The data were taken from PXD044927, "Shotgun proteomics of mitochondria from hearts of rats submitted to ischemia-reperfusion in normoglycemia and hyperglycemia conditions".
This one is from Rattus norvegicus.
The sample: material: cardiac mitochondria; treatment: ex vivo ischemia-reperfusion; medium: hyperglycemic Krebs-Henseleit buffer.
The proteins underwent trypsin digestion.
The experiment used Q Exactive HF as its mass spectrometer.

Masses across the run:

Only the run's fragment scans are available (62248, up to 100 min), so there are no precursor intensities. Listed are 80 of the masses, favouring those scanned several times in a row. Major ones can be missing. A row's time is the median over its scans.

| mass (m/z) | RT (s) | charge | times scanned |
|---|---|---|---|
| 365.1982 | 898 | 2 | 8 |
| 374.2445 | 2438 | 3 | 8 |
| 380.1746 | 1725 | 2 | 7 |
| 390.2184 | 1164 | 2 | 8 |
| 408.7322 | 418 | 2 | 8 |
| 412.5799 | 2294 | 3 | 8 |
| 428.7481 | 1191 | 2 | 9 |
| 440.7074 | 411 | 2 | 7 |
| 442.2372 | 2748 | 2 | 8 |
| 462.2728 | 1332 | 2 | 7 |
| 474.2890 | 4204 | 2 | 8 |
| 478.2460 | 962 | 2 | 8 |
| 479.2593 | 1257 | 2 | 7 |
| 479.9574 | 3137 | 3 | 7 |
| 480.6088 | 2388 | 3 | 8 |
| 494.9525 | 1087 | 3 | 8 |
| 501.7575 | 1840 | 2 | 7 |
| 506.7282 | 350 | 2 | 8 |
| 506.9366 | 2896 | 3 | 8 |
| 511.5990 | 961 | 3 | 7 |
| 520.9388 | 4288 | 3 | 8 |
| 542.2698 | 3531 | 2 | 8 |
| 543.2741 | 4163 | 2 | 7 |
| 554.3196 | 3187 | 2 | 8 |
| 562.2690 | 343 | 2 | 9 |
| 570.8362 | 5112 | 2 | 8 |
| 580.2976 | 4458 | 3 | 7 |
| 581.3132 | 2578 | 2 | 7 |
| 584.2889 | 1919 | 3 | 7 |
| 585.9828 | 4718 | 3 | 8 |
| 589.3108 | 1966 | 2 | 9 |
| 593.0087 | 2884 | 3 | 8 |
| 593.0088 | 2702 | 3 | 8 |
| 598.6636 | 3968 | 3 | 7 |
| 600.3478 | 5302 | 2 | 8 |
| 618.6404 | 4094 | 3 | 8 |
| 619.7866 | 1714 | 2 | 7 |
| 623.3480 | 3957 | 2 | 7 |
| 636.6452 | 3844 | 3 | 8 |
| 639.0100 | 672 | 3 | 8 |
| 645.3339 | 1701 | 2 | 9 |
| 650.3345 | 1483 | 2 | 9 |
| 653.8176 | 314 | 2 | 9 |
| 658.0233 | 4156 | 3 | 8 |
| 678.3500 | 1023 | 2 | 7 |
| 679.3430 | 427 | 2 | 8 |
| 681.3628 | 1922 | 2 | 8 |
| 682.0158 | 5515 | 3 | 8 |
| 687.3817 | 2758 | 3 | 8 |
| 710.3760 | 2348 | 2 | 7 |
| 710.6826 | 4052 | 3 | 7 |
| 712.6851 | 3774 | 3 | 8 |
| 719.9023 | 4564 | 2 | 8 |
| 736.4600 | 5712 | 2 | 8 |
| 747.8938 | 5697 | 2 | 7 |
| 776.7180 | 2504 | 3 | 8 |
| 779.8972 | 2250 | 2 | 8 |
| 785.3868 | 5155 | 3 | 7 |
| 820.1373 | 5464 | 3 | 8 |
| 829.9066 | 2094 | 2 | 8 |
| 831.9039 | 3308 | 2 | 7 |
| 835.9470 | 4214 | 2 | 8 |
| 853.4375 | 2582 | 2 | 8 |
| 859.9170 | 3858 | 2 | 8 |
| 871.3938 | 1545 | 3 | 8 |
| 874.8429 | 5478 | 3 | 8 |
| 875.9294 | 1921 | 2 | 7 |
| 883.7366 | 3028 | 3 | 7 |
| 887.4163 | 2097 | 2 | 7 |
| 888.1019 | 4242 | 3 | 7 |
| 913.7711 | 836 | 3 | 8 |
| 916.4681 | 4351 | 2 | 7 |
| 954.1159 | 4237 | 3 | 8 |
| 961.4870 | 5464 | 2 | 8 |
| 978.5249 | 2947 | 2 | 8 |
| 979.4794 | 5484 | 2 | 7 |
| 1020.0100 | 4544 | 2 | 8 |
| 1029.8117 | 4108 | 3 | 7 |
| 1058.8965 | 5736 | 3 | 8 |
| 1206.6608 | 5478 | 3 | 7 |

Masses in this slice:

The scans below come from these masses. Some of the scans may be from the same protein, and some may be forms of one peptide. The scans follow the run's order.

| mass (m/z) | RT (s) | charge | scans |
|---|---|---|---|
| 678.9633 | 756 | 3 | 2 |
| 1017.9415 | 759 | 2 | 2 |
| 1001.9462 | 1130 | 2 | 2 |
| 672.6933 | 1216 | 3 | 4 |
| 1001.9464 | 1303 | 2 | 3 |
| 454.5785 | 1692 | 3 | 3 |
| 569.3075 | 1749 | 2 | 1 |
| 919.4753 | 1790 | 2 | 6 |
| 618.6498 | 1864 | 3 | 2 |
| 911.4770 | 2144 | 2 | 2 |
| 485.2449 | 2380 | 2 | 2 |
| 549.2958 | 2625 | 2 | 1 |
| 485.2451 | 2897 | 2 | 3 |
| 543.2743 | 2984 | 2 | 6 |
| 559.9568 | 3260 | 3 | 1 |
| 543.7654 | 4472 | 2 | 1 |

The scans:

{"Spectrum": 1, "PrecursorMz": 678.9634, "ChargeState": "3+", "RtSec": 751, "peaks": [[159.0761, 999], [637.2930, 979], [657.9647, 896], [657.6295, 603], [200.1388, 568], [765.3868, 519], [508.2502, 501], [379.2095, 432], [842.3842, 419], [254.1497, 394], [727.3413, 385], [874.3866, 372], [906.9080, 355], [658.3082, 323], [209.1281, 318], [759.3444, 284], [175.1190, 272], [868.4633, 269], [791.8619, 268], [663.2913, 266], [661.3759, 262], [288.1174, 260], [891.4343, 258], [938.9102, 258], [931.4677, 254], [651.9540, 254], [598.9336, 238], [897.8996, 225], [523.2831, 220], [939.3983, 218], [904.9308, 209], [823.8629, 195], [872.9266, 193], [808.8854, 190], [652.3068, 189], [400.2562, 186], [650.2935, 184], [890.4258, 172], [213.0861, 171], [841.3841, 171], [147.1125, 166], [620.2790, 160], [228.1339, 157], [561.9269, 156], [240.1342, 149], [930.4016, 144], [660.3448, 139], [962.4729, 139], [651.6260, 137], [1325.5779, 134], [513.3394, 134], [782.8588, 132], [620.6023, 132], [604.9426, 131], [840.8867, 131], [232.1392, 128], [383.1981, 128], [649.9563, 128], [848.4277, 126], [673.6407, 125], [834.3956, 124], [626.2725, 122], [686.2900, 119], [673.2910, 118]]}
Assignment: SAETEKEM(+31.99)ANM(+15.99)KEEFGR
Probability correct: 0.85
Alternative assignments: none of these, 0.15
Fragment ions:
mz,ion
159.0761,b2
175.1190,y1
232.1392,y2
288.1174,b3
379.2095,y3
383.1981,y6++
508.2502,y4
626.2725,y15+++
637.2930,y5
649.9563,y16+++
650.2935,y16+++ iso1
657.6295,precursor-CH4SO+++
657.9647,precursor-CH4SO+++ iso1
673.2910,precursor-NH3+++
686.2900,y11-H2O++
727.3413,y12-CH4SO++
759.3444,y12++
765.3868,y6
791.8619,y13-CH4SO++
823.8629,y13++
842.3842,y14-CH4SO++
848.4277,y7-CH4SO
874.3866,y14++
906.9080,y15-CH4SO++
930.4016,y15-NH3++
938.9102,y15++
962.4729,y8-CH4SO
1325.5779,y11-CH4SO

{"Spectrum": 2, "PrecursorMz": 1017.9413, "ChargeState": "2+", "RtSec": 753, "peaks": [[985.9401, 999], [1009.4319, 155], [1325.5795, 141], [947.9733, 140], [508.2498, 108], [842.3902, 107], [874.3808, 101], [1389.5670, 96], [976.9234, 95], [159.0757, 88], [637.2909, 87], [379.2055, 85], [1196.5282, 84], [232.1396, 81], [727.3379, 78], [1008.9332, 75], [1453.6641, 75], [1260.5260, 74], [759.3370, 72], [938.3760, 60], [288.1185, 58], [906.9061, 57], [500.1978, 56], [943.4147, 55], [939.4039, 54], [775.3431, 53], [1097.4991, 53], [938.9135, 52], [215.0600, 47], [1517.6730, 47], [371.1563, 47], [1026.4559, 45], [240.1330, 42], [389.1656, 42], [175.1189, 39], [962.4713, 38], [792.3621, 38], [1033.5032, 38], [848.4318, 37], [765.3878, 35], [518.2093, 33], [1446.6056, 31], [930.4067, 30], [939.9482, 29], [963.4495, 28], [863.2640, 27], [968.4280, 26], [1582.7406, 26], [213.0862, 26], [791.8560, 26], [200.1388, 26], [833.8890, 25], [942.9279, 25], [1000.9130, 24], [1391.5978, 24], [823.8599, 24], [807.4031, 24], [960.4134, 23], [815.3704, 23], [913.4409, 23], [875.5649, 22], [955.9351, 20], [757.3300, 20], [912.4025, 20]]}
The same neutral mass as scan 1, in a different charge state and at about the same time. Shared peaks include that scan's y3, y4, y5, y6, y12++, y13++, y14++ and y15++.
Assignment: SAETEKEM(+31.99)ANM(+15.99)KEEFGR
Probability correct: 0.90
Alternative assignments: none close
Fragment ions:
mz,ion
159.0757,b2
175.1189,y1
232.1396,y2
288.1185,b3
371.1563,b4-H2O
379.2055,y3
389.1656,b4
500.1978,b5-H2O
508.2498,y4
518.2093,b5
637.2909,y5
727.3379,y12-CH4SO++
757.3300,b7-H2O
759.3370,y12++
765.3878,y6
775.3431,b7
791.8560,y13-CH4SO++
792.3621,y13-CH4SO++ iso1
823.8599,y13++
874.3808,y14++
906.9061,y15-CH4SO++
938.3760,b8
938.9135,y15++
962.4713,y8-CH4SO
985.9401,precursor-CH4SO++
1008.9332,precursor-H2O++
1009.4319,precursor-H2O++ iso1
1026.4559,y8
1033.5032,y9-CH4SO
1097.4991,y9
1196.5282,y10-CH4SO
1260.5260,y10
1325.5795,y11-CH4SO
1389.5670,y11
1453.6641,y12-CH4SO
1517.6730,y12

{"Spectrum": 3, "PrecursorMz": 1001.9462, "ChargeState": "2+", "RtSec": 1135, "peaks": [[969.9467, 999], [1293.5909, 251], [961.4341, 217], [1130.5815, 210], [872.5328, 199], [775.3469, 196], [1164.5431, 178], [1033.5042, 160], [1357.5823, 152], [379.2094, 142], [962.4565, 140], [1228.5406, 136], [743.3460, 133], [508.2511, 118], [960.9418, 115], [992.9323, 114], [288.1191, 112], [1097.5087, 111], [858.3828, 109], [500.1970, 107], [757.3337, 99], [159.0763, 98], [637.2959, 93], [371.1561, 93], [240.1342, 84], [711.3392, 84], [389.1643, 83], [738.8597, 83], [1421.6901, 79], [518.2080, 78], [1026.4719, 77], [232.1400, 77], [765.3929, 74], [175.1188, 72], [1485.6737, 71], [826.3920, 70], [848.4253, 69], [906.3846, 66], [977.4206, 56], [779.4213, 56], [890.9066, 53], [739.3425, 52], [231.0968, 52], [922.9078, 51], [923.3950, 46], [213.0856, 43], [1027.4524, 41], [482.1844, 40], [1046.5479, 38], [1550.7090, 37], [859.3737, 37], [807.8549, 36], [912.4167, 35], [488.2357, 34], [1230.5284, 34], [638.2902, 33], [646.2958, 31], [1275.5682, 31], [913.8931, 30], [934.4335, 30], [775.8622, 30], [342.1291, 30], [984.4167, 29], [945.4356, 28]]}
Against scan 2, the neutral mass is about 31.99 Da lighter. Shared peaks include that scan's y1, y2, y3, y4, y5, y6, y8 and y9. Shifted by that mass, divided by the ion's charge: that scan's b8 to 906.3846, y10 to 1228.5406, y11 to 1357.5823, y12 to 1485.6737, y12++ to 743.3460.
Assignment: SAETEKEMANM(+15.99)KEEFGR
Probability correct: 0.99
Alternative assignments: none close
Fragment ions:
mz,ion
159.0763,b2
175.1188,y1
213.0856,ET-H2O internal
231.0968,ET internal
232.1400,y2
288.1191,b3
371.1561,b4-H2O
379.2094,y3
389.1643,b4
488.2357,ETEK internal
500.1970,b5-H2O
508.2511,y4
518.2080,b5
637.2959,y5
646.2958,b6
711.3392,y12-CH4SO++
743.3460,y12++
757.3337,b7-H2O
765.3929,y6
775.3469,b7
775.8622,y13-CH4SO++
807.8549,y13++
826.3920,y14-CH4SO++
848.4253,y7-CH4SO
858.3828,y14++
890.9066,y15-CH4SO++
906.3846,b8
912.4167,y7
913.8931,y15-H2O++
922.9078,y15++
969.9467,precursor-CH4SO++
977.4206,b9
992.9323,precursor-H2O++
1026.4719,y8
1033.5042,y9-CH4SO
1097.5087,y9
1164.5431,y10-CH4SO
1228.5406,y10
1293.5909,y11-CH4SO
1357.5823,y11
1421.6901,y12-CH4SO
1485.6737,y12

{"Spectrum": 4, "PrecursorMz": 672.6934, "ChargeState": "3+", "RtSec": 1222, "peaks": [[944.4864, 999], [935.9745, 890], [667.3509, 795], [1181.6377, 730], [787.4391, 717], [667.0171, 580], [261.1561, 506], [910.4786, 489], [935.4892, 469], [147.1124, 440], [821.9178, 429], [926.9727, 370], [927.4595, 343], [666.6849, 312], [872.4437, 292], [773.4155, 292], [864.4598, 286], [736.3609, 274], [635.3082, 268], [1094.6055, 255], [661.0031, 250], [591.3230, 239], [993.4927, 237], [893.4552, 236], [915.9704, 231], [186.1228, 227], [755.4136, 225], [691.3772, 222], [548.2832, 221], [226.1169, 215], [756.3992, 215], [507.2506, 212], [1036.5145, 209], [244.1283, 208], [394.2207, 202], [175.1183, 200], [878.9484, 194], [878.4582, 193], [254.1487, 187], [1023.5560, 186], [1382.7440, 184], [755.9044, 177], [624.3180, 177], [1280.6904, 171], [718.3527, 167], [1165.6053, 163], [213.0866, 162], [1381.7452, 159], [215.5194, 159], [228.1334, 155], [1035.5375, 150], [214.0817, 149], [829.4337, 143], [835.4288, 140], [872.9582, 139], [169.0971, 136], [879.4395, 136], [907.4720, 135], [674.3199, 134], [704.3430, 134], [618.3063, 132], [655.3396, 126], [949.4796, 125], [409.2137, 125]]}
Assignment: KGSSFQTVSALHRENLNK
Probability correct: 0.99
Alternative assignments: none close
Fragment ions:
mz,ion
147.1124,y1
169.0971,b2-NH3
186.1228,b2
228.1334,NL internal
244.1283,y2-NH3
261.1561,y2
409.2137,b8-H2O++
507.2506,b5
591.3230,y10++
635.3082,b6
666.6849,precursor-H2O+++
667.0171,precursor-NH3+++
667.3509,precursor-NH3+++ iso1
691.3772,y12++
718.3527,b7-H2O
736.3609,b7
755.4136,y13++
755.9044,b14-H2O++
756.3992,y6-NH3
773.4155,y6
821.9178,b15++
835.4288,b8
872.4437,y15++
878.4582,b16++
893.4552,y7-NH3
907.4720,y16-NH3++
910.4786,y7
915.9704,y16++
926.9727,b17-NH3++
935.4892,b17++
935.9745,y17-NH3++
944.4864,y17++
993.4927,b10
1023.5560,y8
1094.6055,y9
1181.6377,y10
1280.6904,y11
1381.7452,y12
1382.7440,y12 iso1

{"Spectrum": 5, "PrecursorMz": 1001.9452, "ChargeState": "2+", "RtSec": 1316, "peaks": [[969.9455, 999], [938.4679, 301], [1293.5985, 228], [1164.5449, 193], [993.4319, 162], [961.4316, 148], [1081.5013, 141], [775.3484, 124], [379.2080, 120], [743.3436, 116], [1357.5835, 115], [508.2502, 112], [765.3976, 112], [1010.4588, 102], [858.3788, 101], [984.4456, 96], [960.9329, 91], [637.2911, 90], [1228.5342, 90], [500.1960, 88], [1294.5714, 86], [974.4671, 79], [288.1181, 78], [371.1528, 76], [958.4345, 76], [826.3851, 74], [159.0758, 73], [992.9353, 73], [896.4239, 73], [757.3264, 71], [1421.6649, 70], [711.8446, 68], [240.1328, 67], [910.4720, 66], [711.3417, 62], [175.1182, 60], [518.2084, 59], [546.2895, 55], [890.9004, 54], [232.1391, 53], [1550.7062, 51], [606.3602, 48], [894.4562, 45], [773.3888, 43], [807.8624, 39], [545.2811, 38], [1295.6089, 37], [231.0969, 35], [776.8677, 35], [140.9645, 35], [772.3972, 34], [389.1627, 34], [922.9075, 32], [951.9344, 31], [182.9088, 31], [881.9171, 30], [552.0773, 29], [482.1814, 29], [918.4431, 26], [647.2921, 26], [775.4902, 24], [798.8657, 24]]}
Same precursor as scan 3, but 3 min later. A modification may sit on another residue here, which would move the fragments between the two sites. The peaks in common include scan 3's y4, y5, y10, y11, y12++, y13++, y14++ and y15++.
Assignment: SAETEKEM(+15.99)ANMKEEFGR
Probability correct: 0.99
Alternative assignments: none close
Fragment ions:
mz,ion
159.0758,b2
175.1182,y1
231.0969,ET internal
232.1391,y2
288.1181,b3
371.1528,b4-H2O
379.2080,y3
389.1627,b4
500.1960,b5-H2O
508.2502,y4
518.2084,b5
637.2911,y5
711.3417,y12-CH4SO++
711.8446,y12-CH4SO++ iso1
743.3436,y12++
757.3264,b7-H2O
775.3484,b7
798.8657,y13-H2O++
807.8624,y13++
826.3851,y14-CH4SO++
858.3788,y14++
896.4239,y7
922.9075,y15++
958.4345,y16++
969.9455,precursor-CH4SO++
992.9353,precursor-H2O++
993.4319,precursor-H2O++ iso1
1010.4588,y8
1081.5013,y9
1164.5449,y10-CH4SO
1228.5342,y10
1357.5835,y11

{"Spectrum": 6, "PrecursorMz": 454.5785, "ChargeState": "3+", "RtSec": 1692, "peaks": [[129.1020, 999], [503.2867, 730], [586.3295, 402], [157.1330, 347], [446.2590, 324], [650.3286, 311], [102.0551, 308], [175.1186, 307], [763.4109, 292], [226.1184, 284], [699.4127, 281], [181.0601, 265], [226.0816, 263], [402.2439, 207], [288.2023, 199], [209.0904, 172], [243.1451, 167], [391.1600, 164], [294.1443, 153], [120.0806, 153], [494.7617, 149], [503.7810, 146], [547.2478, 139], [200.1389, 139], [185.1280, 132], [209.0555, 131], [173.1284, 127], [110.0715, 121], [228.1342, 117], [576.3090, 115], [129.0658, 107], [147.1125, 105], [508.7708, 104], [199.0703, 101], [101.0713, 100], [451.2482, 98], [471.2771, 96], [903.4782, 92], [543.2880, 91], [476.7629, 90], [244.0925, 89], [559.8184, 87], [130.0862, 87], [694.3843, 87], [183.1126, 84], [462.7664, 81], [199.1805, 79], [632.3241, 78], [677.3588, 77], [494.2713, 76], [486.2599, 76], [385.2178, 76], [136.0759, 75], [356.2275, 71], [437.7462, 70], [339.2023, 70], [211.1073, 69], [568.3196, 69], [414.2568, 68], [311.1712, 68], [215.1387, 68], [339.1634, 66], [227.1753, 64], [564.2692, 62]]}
Assignment: ENLNKLM(+15.99)TNLR
Probability correct: 0.99
Alternative assignments: none close
Fragment ions:
mz,ion
102.0551,a1
175.1186,y1
226.0816,b2-H2O
243.1451,y4-H2O++
244.0925,b2
288.2023,y2
339.1634,b3-H2O
356.2275,LNK internal
385.2178,y3-NH3
402.2439,y3
414.2568,y7-CH4SO++
437.7462,y7-NH3++
446.2590,y7++
486.2599,y4-NH3
494.2713,y8-H2O++
494.7617,y8-NH3++
503.2867,y4
559.8184,y9++
586.3295,y5-CH4SO
632.3241,y5-H2O
650.3286,y5
694.3843,b6-H2O
699.4127,y6-CH4SO
763.4109,y6

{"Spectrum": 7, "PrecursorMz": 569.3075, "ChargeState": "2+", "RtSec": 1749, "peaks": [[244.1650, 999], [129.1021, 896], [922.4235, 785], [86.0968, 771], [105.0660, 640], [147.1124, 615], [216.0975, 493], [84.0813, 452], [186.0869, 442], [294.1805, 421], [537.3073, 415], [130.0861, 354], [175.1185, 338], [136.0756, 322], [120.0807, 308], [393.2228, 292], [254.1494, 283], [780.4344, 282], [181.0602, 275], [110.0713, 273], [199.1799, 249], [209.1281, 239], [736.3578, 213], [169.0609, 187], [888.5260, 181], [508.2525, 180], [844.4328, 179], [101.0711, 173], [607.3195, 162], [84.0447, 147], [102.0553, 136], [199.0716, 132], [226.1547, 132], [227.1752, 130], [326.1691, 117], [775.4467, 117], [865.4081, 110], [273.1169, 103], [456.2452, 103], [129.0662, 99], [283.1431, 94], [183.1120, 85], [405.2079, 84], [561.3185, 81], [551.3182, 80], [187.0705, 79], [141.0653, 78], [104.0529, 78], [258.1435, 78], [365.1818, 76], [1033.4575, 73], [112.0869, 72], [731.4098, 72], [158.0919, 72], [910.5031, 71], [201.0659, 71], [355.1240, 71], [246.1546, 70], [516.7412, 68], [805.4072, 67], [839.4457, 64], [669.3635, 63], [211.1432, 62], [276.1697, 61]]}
Assignment: GQLM(+15.99)RIEFK
Probability correct: 0.99
Alternative assignments: none close
Fragment ions:
mz,ion
84.0447,imm. E-H2O
84.0813,imm. K-NH3
86.0968,imm. L/I
101.0711,imm. Q
102.0553,imm. E
104.0529,imm. M
112.0869,imm. R-NH3
120.0807,imm. F
129.1021,y1-H2O
130.0861,y1-NH3
147.1124,y1
158.0919,a2
169.0609,b2-NH3
186.0869,b2
276.1697,y2-H2O
294.1805,y2
405.2079,y3-H2O
537.3073,precursor-CH4SO++
775.4467,y6-CH4SO
780.4344,b7-CH4SO
839.4457,y6
844.4328,b7
888.5260,y7-CH4SO
Likely co-fragmented peptide: SQGEEVDFAR, 2+, precursor 569.26. Ions: y1 175.1185, b2 216.0975, y2 246.1546, b3 273.1169, y3 393.2228, y4 508.2525, y5 607.3195, y6 736.3578, y7 865.4081, y8 922.4235

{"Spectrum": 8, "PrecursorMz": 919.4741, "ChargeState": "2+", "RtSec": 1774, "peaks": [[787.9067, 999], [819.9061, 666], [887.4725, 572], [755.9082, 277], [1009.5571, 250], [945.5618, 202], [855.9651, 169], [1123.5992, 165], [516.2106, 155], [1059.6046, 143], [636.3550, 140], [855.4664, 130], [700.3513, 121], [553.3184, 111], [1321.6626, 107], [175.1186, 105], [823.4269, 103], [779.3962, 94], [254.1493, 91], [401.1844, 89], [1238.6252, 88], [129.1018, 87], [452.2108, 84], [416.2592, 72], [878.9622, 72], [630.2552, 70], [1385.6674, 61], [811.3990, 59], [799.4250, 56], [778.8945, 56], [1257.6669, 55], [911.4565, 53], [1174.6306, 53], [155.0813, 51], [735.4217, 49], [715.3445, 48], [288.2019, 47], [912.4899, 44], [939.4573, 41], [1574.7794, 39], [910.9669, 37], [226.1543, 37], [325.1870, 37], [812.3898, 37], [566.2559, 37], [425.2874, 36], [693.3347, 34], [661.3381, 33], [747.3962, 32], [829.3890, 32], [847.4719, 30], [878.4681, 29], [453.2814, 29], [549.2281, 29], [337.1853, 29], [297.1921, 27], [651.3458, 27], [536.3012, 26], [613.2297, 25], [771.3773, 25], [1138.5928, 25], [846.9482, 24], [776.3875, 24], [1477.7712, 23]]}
Assignment: KAPGVM(+15.99)DNPLVM(+15.99)HQLR
Probability correct: 0.99
Alternative assignments: none close
Fragment ions:
mz,ion
175.1186,y1
254.1493,PGV internal
288.2019,y2
297.1921,b3
325.1870,NPL internal
337.1853,b4-NH3
401.1844,PGVM(+15.99) internal
416.2592,y3
425.2874,a5
453.2814,b5
516.2106,PGVM(+15.99)D internal
536.3012,y4-NH3
553.3184,y4
630.2552,PGVM(+15.99)DN internal
636.3550,y5-CH4SO
651.3458,b7-CH4SO
661.3381,y11-CH4SO++
693.3347,y11++
700.3513,y5
715.3445,b7
735.4217,y6-CH4SO
771.3773,y13++
787.9067,y14-CH4SO++
799.4250,y6
811.3990,y14-NH3++
819.9061,y14++
829.3890,b8
887.4725,precursor-CH4SO++
910.9669,precursor-NH3++
945.5618,y8-CH4SO
1009.5571,y8
1059.6046,y9-CH4SO
1123.5992,y9
1138.5928,b11
1174.6306,y10-CH4SO
1238.6252,y10
1321.6626,y11-CH4SO
1385.6674,y11

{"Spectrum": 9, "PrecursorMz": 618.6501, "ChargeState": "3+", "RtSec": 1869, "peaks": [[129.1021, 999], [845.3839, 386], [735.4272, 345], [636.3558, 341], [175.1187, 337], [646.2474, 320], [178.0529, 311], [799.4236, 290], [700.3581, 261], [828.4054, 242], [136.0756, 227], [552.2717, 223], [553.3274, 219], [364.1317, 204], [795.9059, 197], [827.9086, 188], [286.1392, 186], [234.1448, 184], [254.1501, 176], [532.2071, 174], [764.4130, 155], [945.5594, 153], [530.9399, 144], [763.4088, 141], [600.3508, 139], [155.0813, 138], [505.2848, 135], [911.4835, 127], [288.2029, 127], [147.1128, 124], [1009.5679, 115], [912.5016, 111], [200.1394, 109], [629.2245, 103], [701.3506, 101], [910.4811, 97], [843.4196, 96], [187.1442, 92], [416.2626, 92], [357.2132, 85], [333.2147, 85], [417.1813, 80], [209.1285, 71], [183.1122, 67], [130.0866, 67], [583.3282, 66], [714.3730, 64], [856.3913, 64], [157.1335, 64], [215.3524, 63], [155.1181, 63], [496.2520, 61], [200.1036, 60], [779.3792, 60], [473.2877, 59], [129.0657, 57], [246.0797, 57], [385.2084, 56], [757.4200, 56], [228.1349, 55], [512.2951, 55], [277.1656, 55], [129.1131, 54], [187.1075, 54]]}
Against scan 8, the neutral mass is about 15.99 Da heavier. Recurring here: scan 8's y1, y2, y3, y4, y5, y6 and y8. Shifted by that mass, divided by the ion's charge: that scan's b8 to 845.3839, y13++ to 779.3792, y14++ to 827.9086.
Assignment: KAPGVM(+31.99)DNPLVM(+15.99)HQLR
Probability correct: 0.85
Alternative assignments: none of these, 0.15
Fragment ions:
mz,ion
129.1131,imm. R
175.1187,y1
183.1122,b2-NH3
200.1394,b2
254.1501,PGV internal
277.1656,y4++
288.2029,y2
416.2626,y3
417.1813,PGVM(+31.99) internal
473.2877,y8-CH4SO++
505.2848,y8++
532.2071,PGVM(+31.99)D internal
552.2717,y14+++
553.3274,y4
636.3558,y5-CH4SO
646.2474,PGVM(+31.99)DN internal
700.3581,y5
735.4272,y6-CH4SO
779.3792,y13++
795.9059,y14-CH4SO++
799.4236,y6
827.9086,y14++
828.4054,y14++ iso1
845.3839,b8
912.5016,y7
945.5594,y8-CH4SO
1009.5679,y8

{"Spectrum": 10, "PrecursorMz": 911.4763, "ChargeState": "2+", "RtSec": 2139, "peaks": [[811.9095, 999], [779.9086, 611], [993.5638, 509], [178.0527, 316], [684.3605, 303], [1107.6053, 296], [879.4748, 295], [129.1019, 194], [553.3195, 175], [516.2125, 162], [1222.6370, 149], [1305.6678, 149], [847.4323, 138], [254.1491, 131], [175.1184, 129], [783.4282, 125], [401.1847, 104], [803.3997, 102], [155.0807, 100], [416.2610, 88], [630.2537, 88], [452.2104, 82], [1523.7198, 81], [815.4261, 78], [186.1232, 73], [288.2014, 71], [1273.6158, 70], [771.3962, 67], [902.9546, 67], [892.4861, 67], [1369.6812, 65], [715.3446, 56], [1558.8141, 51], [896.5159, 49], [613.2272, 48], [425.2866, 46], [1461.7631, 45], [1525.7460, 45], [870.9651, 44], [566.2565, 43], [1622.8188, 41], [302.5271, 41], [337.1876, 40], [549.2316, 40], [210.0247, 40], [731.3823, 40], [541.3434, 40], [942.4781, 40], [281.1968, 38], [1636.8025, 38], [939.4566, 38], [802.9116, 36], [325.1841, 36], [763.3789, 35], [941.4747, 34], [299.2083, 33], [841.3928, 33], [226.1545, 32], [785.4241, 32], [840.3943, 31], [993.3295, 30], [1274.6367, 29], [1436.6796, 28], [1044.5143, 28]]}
Relative to scan 8, this peptide measures about 16.00 Da lighter. Shared peaks include scan 8's b7, y1, y2, y3 and y4. Moved by the same mass: scan 8's y5 to 684.3605, y6 to 783.4282, y8 to 993.5638, y9 to 1107.6053, y10 to 1222.6370.
Assignment: KAPGVM(+15.99)DNPLVMHQLR
Probability correct: 0.99
Alternative assignments: none close
Fragment ions:
mz,ion
155.0807,PG internal
175.1184,y1
254.1491,PGV internal
288.2014,y2
325.1841,NPL internal
337.1876,b4-NH3
401.1847,PGVM(+15.99) internal
416.2610,y3
516.2125,PGVM(+15.99)D internal
553.3195,y4
630.2537,PGVM(+15.99)DN internal
684.3605,y5
715.3446,b7
731.3823,y13-CH4SO++
763.3789,y13++
779.9086,y14-CH4SO++
783.4282,y6
802.9116,y14-H2O++
803.3997,y14-NH3++
811.9095,y14++
815.4261,y15-CH4SO++
847.4323,y15++
879.4748,y7-NH3
896.5159,y7
902.9546,precursor-NH3++
993.5638,y8
1107.6053,y9
1222.6370,y10
1305.6678,y11-CH4SO
1369.6812,y11
1461.7631,y13-CH4SO
1525.7460,y13
1558.8141,y14-CH4SO
1622.8188,y14

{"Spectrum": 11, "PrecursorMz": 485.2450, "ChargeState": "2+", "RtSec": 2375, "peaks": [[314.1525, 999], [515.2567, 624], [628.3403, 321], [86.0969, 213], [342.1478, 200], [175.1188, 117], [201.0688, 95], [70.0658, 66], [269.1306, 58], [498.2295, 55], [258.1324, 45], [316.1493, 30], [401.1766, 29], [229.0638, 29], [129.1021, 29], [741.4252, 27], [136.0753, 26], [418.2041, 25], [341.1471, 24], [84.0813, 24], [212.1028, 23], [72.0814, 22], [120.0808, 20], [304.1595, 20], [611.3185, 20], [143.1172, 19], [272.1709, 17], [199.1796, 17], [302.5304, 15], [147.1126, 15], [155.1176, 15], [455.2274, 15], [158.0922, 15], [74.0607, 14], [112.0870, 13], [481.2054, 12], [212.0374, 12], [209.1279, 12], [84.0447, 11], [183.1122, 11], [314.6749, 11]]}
Assignment: C(+125.05)IIPNER
Probability correct: 0.99
Alternative assignments: none close
Fragment ions:
mz,ion
70.0658,imm. P
84.0447,imm. E-H2O
86.0969,imm. L/I
112.0870,imm. R-NH3
158.0922,y1-NH3
175.1188,y1
201.0688,a1
212.1028,PN internal
258.1324,y4++
304.1595,y2
314.1525,a2
314.6749,y5++
341.1471,PNE internal
342.1478,b2
401.1766,y3-NH3
418.2041,y3
455.2274,b3
498.2295,y4-NH3
515.2567,y4
611.3185,y5-NH3
628.3403,y5
741.4252,y6

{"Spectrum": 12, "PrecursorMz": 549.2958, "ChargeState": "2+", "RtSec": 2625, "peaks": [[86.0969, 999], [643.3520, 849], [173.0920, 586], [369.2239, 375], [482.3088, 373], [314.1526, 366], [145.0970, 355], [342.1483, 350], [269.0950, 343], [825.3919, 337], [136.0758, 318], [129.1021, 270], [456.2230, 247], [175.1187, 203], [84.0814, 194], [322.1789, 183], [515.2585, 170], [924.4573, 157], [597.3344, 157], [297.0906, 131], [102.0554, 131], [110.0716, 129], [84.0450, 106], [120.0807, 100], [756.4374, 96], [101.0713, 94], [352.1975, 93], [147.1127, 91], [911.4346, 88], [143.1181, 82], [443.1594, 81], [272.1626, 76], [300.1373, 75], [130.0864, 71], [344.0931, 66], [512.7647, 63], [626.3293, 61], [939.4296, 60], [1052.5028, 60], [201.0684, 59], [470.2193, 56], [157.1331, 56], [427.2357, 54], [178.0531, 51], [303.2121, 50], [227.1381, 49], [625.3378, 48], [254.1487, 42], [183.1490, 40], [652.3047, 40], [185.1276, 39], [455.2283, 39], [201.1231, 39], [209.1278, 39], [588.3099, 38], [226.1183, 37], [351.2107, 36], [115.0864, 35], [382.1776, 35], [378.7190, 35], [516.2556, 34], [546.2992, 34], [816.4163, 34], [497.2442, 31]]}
Compared with scan 11, the neutral mass is about 128.10 Da heavier. The peaks in common include that scan's b2 and b3. Shifted by that mass, divided by the ion's charge: scan 11's y1 to 303.2121 (y2 here), y3 to 546.2992 (y4 here), y4 to 643.3520 (y5 here), y4++ to 322.1789 (y5++ here), y5 to 756.4374 (y6 here).
Assignment: C(+125.05)IIPNERK
Probability correct: 0.90
Alternative assignments: none close
Fragment ions:
mz,ion
84.0450,imm. E-H2O
84.0814,imm. K-NH3
86.0969,imm. L/I
102.0554,imm. E
129.1021,y1-H2O
130.0864,y1-NH3
147.1127,y1
201.0684,a1
303.2121,y2
314.1526,a2
322.1789,y5++
342.1483,b2
378.7190,y6++
427.2357,a3
455.2283,b3
497.2442,PNER internal
546.2992,y4
625.3378,y5-H2O
626.3293,y5-NH3
643.3520,y5
756.4374,y6
Likely co-fragmented peptide: TAVC(+125.05)DIPPR, 2+, precursor 548.78. Ions: b2 173.0920, y1 175.1187, b3 272.1626, y3 369.2239, y4 482.3088, y5 597.3344, y6 825.3919, y7 924.4573

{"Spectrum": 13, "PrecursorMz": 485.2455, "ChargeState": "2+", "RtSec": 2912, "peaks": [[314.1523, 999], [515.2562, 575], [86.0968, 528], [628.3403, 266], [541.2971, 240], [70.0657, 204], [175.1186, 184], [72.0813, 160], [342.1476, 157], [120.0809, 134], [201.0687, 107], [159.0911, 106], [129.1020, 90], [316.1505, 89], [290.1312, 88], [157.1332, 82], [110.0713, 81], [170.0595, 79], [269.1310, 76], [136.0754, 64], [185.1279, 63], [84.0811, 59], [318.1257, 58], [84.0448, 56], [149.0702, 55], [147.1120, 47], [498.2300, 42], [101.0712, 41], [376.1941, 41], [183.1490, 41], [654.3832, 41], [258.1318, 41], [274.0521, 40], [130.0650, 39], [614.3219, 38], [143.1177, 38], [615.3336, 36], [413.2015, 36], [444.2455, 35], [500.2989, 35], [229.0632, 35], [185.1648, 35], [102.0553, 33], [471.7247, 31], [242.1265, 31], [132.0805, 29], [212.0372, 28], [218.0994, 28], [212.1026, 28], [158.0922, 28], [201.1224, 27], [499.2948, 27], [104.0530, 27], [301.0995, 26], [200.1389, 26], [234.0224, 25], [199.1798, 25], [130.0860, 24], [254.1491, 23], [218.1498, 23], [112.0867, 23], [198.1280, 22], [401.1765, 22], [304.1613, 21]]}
Same precursor as scan 11, but 9 min later. The peaks in common include that scan's b2, y1, y2, y4, y4++ and y5.
Assignment: C(+125.05)IIPNER
Probability correct: 0.95
Alternative assignments: none close
Fragment ions:
mz,ion
70.0657,imm. P
84.0448,imm. E-H2O
86.0968,imm. L/I
102.0553,imm. E
112.0867,imm. R-NH3
158.0922,y1-NH3
175.1186,y1
201.0687,a1
212.1026,PN internal
258.1318,y4++
304.1613,y2
314.1523,a2
342.1476,b2
401.1765,y3-NH3
498.2300,y4-NH3
515.2562,y4
628.3403,y5

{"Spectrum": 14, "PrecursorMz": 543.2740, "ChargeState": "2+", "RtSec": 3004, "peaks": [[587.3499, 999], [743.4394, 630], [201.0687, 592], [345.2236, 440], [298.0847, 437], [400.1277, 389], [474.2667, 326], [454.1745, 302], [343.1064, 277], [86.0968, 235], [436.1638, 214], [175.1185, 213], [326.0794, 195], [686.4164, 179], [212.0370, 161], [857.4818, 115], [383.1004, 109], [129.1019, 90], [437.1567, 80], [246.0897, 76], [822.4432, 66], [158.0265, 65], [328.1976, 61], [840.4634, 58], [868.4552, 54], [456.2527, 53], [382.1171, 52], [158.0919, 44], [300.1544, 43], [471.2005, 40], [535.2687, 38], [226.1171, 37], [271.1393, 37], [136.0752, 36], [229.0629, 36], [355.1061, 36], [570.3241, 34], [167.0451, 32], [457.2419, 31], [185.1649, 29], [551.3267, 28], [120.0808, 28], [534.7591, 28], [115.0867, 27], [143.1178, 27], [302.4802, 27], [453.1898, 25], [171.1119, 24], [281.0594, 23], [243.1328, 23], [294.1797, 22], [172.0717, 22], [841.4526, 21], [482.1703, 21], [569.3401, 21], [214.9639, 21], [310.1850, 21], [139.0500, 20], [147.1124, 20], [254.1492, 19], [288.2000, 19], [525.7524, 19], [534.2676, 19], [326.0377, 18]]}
Assignment: C(+125.05)NGVLEGIR
Probability correct: 0.99
Alternative assignments: none close
Fragment ions:
mz,ion
86.0968,imm. L/I
143.1178,GI-CO internal
158.0919,y1-NH3
171.1119,GI internal
172.0717,NG internal
175.1185,y1
201.0687,a1
243.1328,LE internal
271.1393,NGV internal
288.2000,y2
294.1797,y5++
300.1544,LEG internal
326.0794,b2-NH3
328.1976,y3-NH3
343.1064,b2
345.2236,y3
382.1171,b3-H2O
383.1004,b3-NH3
400.1277,b3
456.2527,y4-H2O
457.2419,y4-NH3
474.2667,y4
482.1703,b4-NH3
534.2676,precursor-H2O++
534.7591,precursor-NH3++
569.3401,y5-H2O
570.3241,y5-NH3
587.3499,y5
686.4164,y6
743.4394,y7
840.4634,y8-NH3
857.4818,y8

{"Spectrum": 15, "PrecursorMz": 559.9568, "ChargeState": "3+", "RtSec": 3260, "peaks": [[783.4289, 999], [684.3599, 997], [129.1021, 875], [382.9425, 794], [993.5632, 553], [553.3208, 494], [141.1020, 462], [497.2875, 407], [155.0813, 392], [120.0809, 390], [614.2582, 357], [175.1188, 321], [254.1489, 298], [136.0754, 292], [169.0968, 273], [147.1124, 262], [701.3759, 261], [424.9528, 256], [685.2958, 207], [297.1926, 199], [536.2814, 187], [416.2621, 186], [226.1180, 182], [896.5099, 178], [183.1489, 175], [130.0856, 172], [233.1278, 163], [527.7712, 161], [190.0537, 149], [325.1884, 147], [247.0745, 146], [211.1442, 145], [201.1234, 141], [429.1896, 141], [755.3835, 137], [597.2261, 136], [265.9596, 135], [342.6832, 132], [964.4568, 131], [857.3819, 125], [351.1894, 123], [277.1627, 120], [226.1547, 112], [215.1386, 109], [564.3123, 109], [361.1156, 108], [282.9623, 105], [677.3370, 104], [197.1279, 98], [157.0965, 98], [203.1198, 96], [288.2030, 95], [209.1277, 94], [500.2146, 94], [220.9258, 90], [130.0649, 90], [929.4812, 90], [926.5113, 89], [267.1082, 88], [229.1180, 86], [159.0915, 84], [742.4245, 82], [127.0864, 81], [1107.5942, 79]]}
Compared with scan 10, this peptide measures about 144.09 Da lighter. The peaks in common include scan 10's y2, y3, y4, y5, y6, y7, y8 and y9.
Assignment: APGVMDNPLVMHQLR
Probability correct: 0.99
Alternative assignments: none close
Fragment ions:
mz,ion
127.0864,PG-CO internal
129.1021,GV-CO internal
141.1020,a2
155.0813,PG internal
157.0965,GV internal
169.0968,b2
175.1188,y1
183.1489,PL-CO internal
211.1442,PL internal
226.1180,b3
247.0745,MD internal
254.1489,PGV internal
277.1627,y4++
288.2030,y2
297.1926,a4
325.1884,b4
342.6832,y5++
361.1156,MDN internal
416.2621,y3
497.2875,y8++
500.2146,PGVMD internal
553.3208,y4
614.2582,PGVMDN internal
677.3370,y11++
684.3599,y5
685.2958,b7
755.3835,y13++
783.4289,y6
896.5099,y7
993.5632,y8
1107.5942,y9

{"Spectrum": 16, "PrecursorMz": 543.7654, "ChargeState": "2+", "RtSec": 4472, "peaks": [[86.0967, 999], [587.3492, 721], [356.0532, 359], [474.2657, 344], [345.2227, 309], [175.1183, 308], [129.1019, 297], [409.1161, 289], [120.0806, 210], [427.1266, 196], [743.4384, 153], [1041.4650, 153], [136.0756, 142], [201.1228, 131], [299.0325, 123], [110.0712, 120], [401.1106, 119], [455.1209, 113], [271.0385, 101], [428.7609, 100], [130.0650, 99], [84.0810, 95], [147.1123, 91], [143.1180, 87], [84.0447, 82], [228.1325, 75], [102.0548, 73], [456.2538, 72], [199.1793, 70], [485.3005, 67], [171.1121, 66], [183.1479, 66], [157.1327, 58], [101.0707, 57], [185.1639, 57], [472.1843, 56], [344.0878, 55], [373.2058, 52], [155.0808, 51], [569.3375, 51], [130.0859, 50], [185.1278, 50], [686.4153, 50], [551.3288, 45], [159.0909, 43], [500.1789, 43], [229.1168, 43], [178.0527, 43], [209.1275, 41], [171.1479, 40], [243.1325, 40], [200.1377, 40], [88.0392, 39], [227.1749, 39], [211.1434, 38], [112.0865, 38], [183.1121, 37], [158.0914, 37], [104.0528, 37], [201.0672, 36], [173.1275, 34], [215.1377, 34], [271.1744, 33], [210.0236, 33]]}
Relative to scan 14, this peptide measures about 0.98 Da heavier. Shared peaks include that scan's y1, y3, y4, y5, y6 and y7. Shifted by that mass: scan 14's b2 to 344.0878, b3 to 401.1106.
Assignment: C(+125.05)N(+0.98)GVLEGIR
Probability correct: 0.99
Alternative assignments: none close
Fragment ions:
mz,ion
84.0447,imm. E-H2O
86.0967,imm. L/I
102.0548,imm. E
112.0865,imm. R-NH3
143.1180,GI-CO internal
158.0914,y1-NH3
171.1121,GI internal
175.1183,y1
201.0672,a1
215.1377,LE-CO internal
243.1325,LE internal
271.1744,y2-NH3
344.0878,b2
345.2227,y3
401.1106,b3
456.2538,y4-H2O
472.1843,a4
474.2657,y4
500.1789,b4
569.3375,y5-H2O
587.3492,y5
686.4153,y6
743.4384,y7

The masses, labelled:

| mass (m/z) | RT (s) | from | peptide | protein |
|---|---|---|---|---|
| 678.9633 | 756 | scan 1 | SAETEKEM(+31.99)ANM(+15.99)KEEFGR | Myh6 (or a close relative) |
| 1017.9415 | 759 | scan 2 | SAETEKEM(+31.99)ANM(+15.99)KEEFGR | Myh6 (or a close relative) |
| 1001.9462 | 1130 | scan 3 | SAETEKEMANM(+15.99)KEEFGR | Myh6 (or a close relative) |
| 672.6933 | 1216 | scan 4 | KGSSFQTVSALHRENLNK | Myh6 (or a close relative) |
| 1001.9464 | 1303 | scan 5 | SAETEKEM(+15.99)ANMKEEFGR | Myh6 (or a close relative) |
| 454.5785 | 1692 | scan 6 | ENLNKLM(+15.99)TNLR | Myh6 (or a close relative) |
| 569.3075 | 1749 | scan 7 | GQLM(+15.99)RIEFK | Myh6 |
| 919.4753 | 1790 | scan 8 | KAPGVM(+15.99)DNPLVM(+15.99)HQLR | Myh6 |
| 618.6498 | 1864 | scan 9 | KAPGVM(+31.99)DNPLVM(+15.99)HQLR | Myh6 |
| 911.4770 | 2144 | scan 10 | KAPGVM(+15.99)DNPLVMHQLR | Myh6 |
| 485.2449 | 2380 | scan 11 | C(+125.05)IIPNER | Myh6 |
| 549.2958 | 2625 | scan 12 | C(+125.05)IIPNERK | Myh6 |
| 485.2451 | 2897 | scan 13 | C(+125.05)IIPNER | Myh6 |
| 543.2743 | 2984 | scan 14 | C(+125.05)NGVLEGIR | Myh6 (or a close relative) |
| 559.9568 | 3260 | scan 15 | APGVMDNPLVMHQLR | Myh6 |
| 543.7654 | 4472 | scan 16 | C(+125.05)N(+0.98)GVLEGIR | Myh6 (or a close relative) |

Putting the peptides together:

- Scans 1, 2, 3, 4, 5, 6, 7, 8, 9, 10, 11, 12, 13, 14, 15 and 16: 9 peptides of Myosin-6 (Myh6, P02563). These scans cover residues 641-664, 673-704, 795-803 and 843-859 of its 1938 residues. 4 of the peptides could also come from a close relative.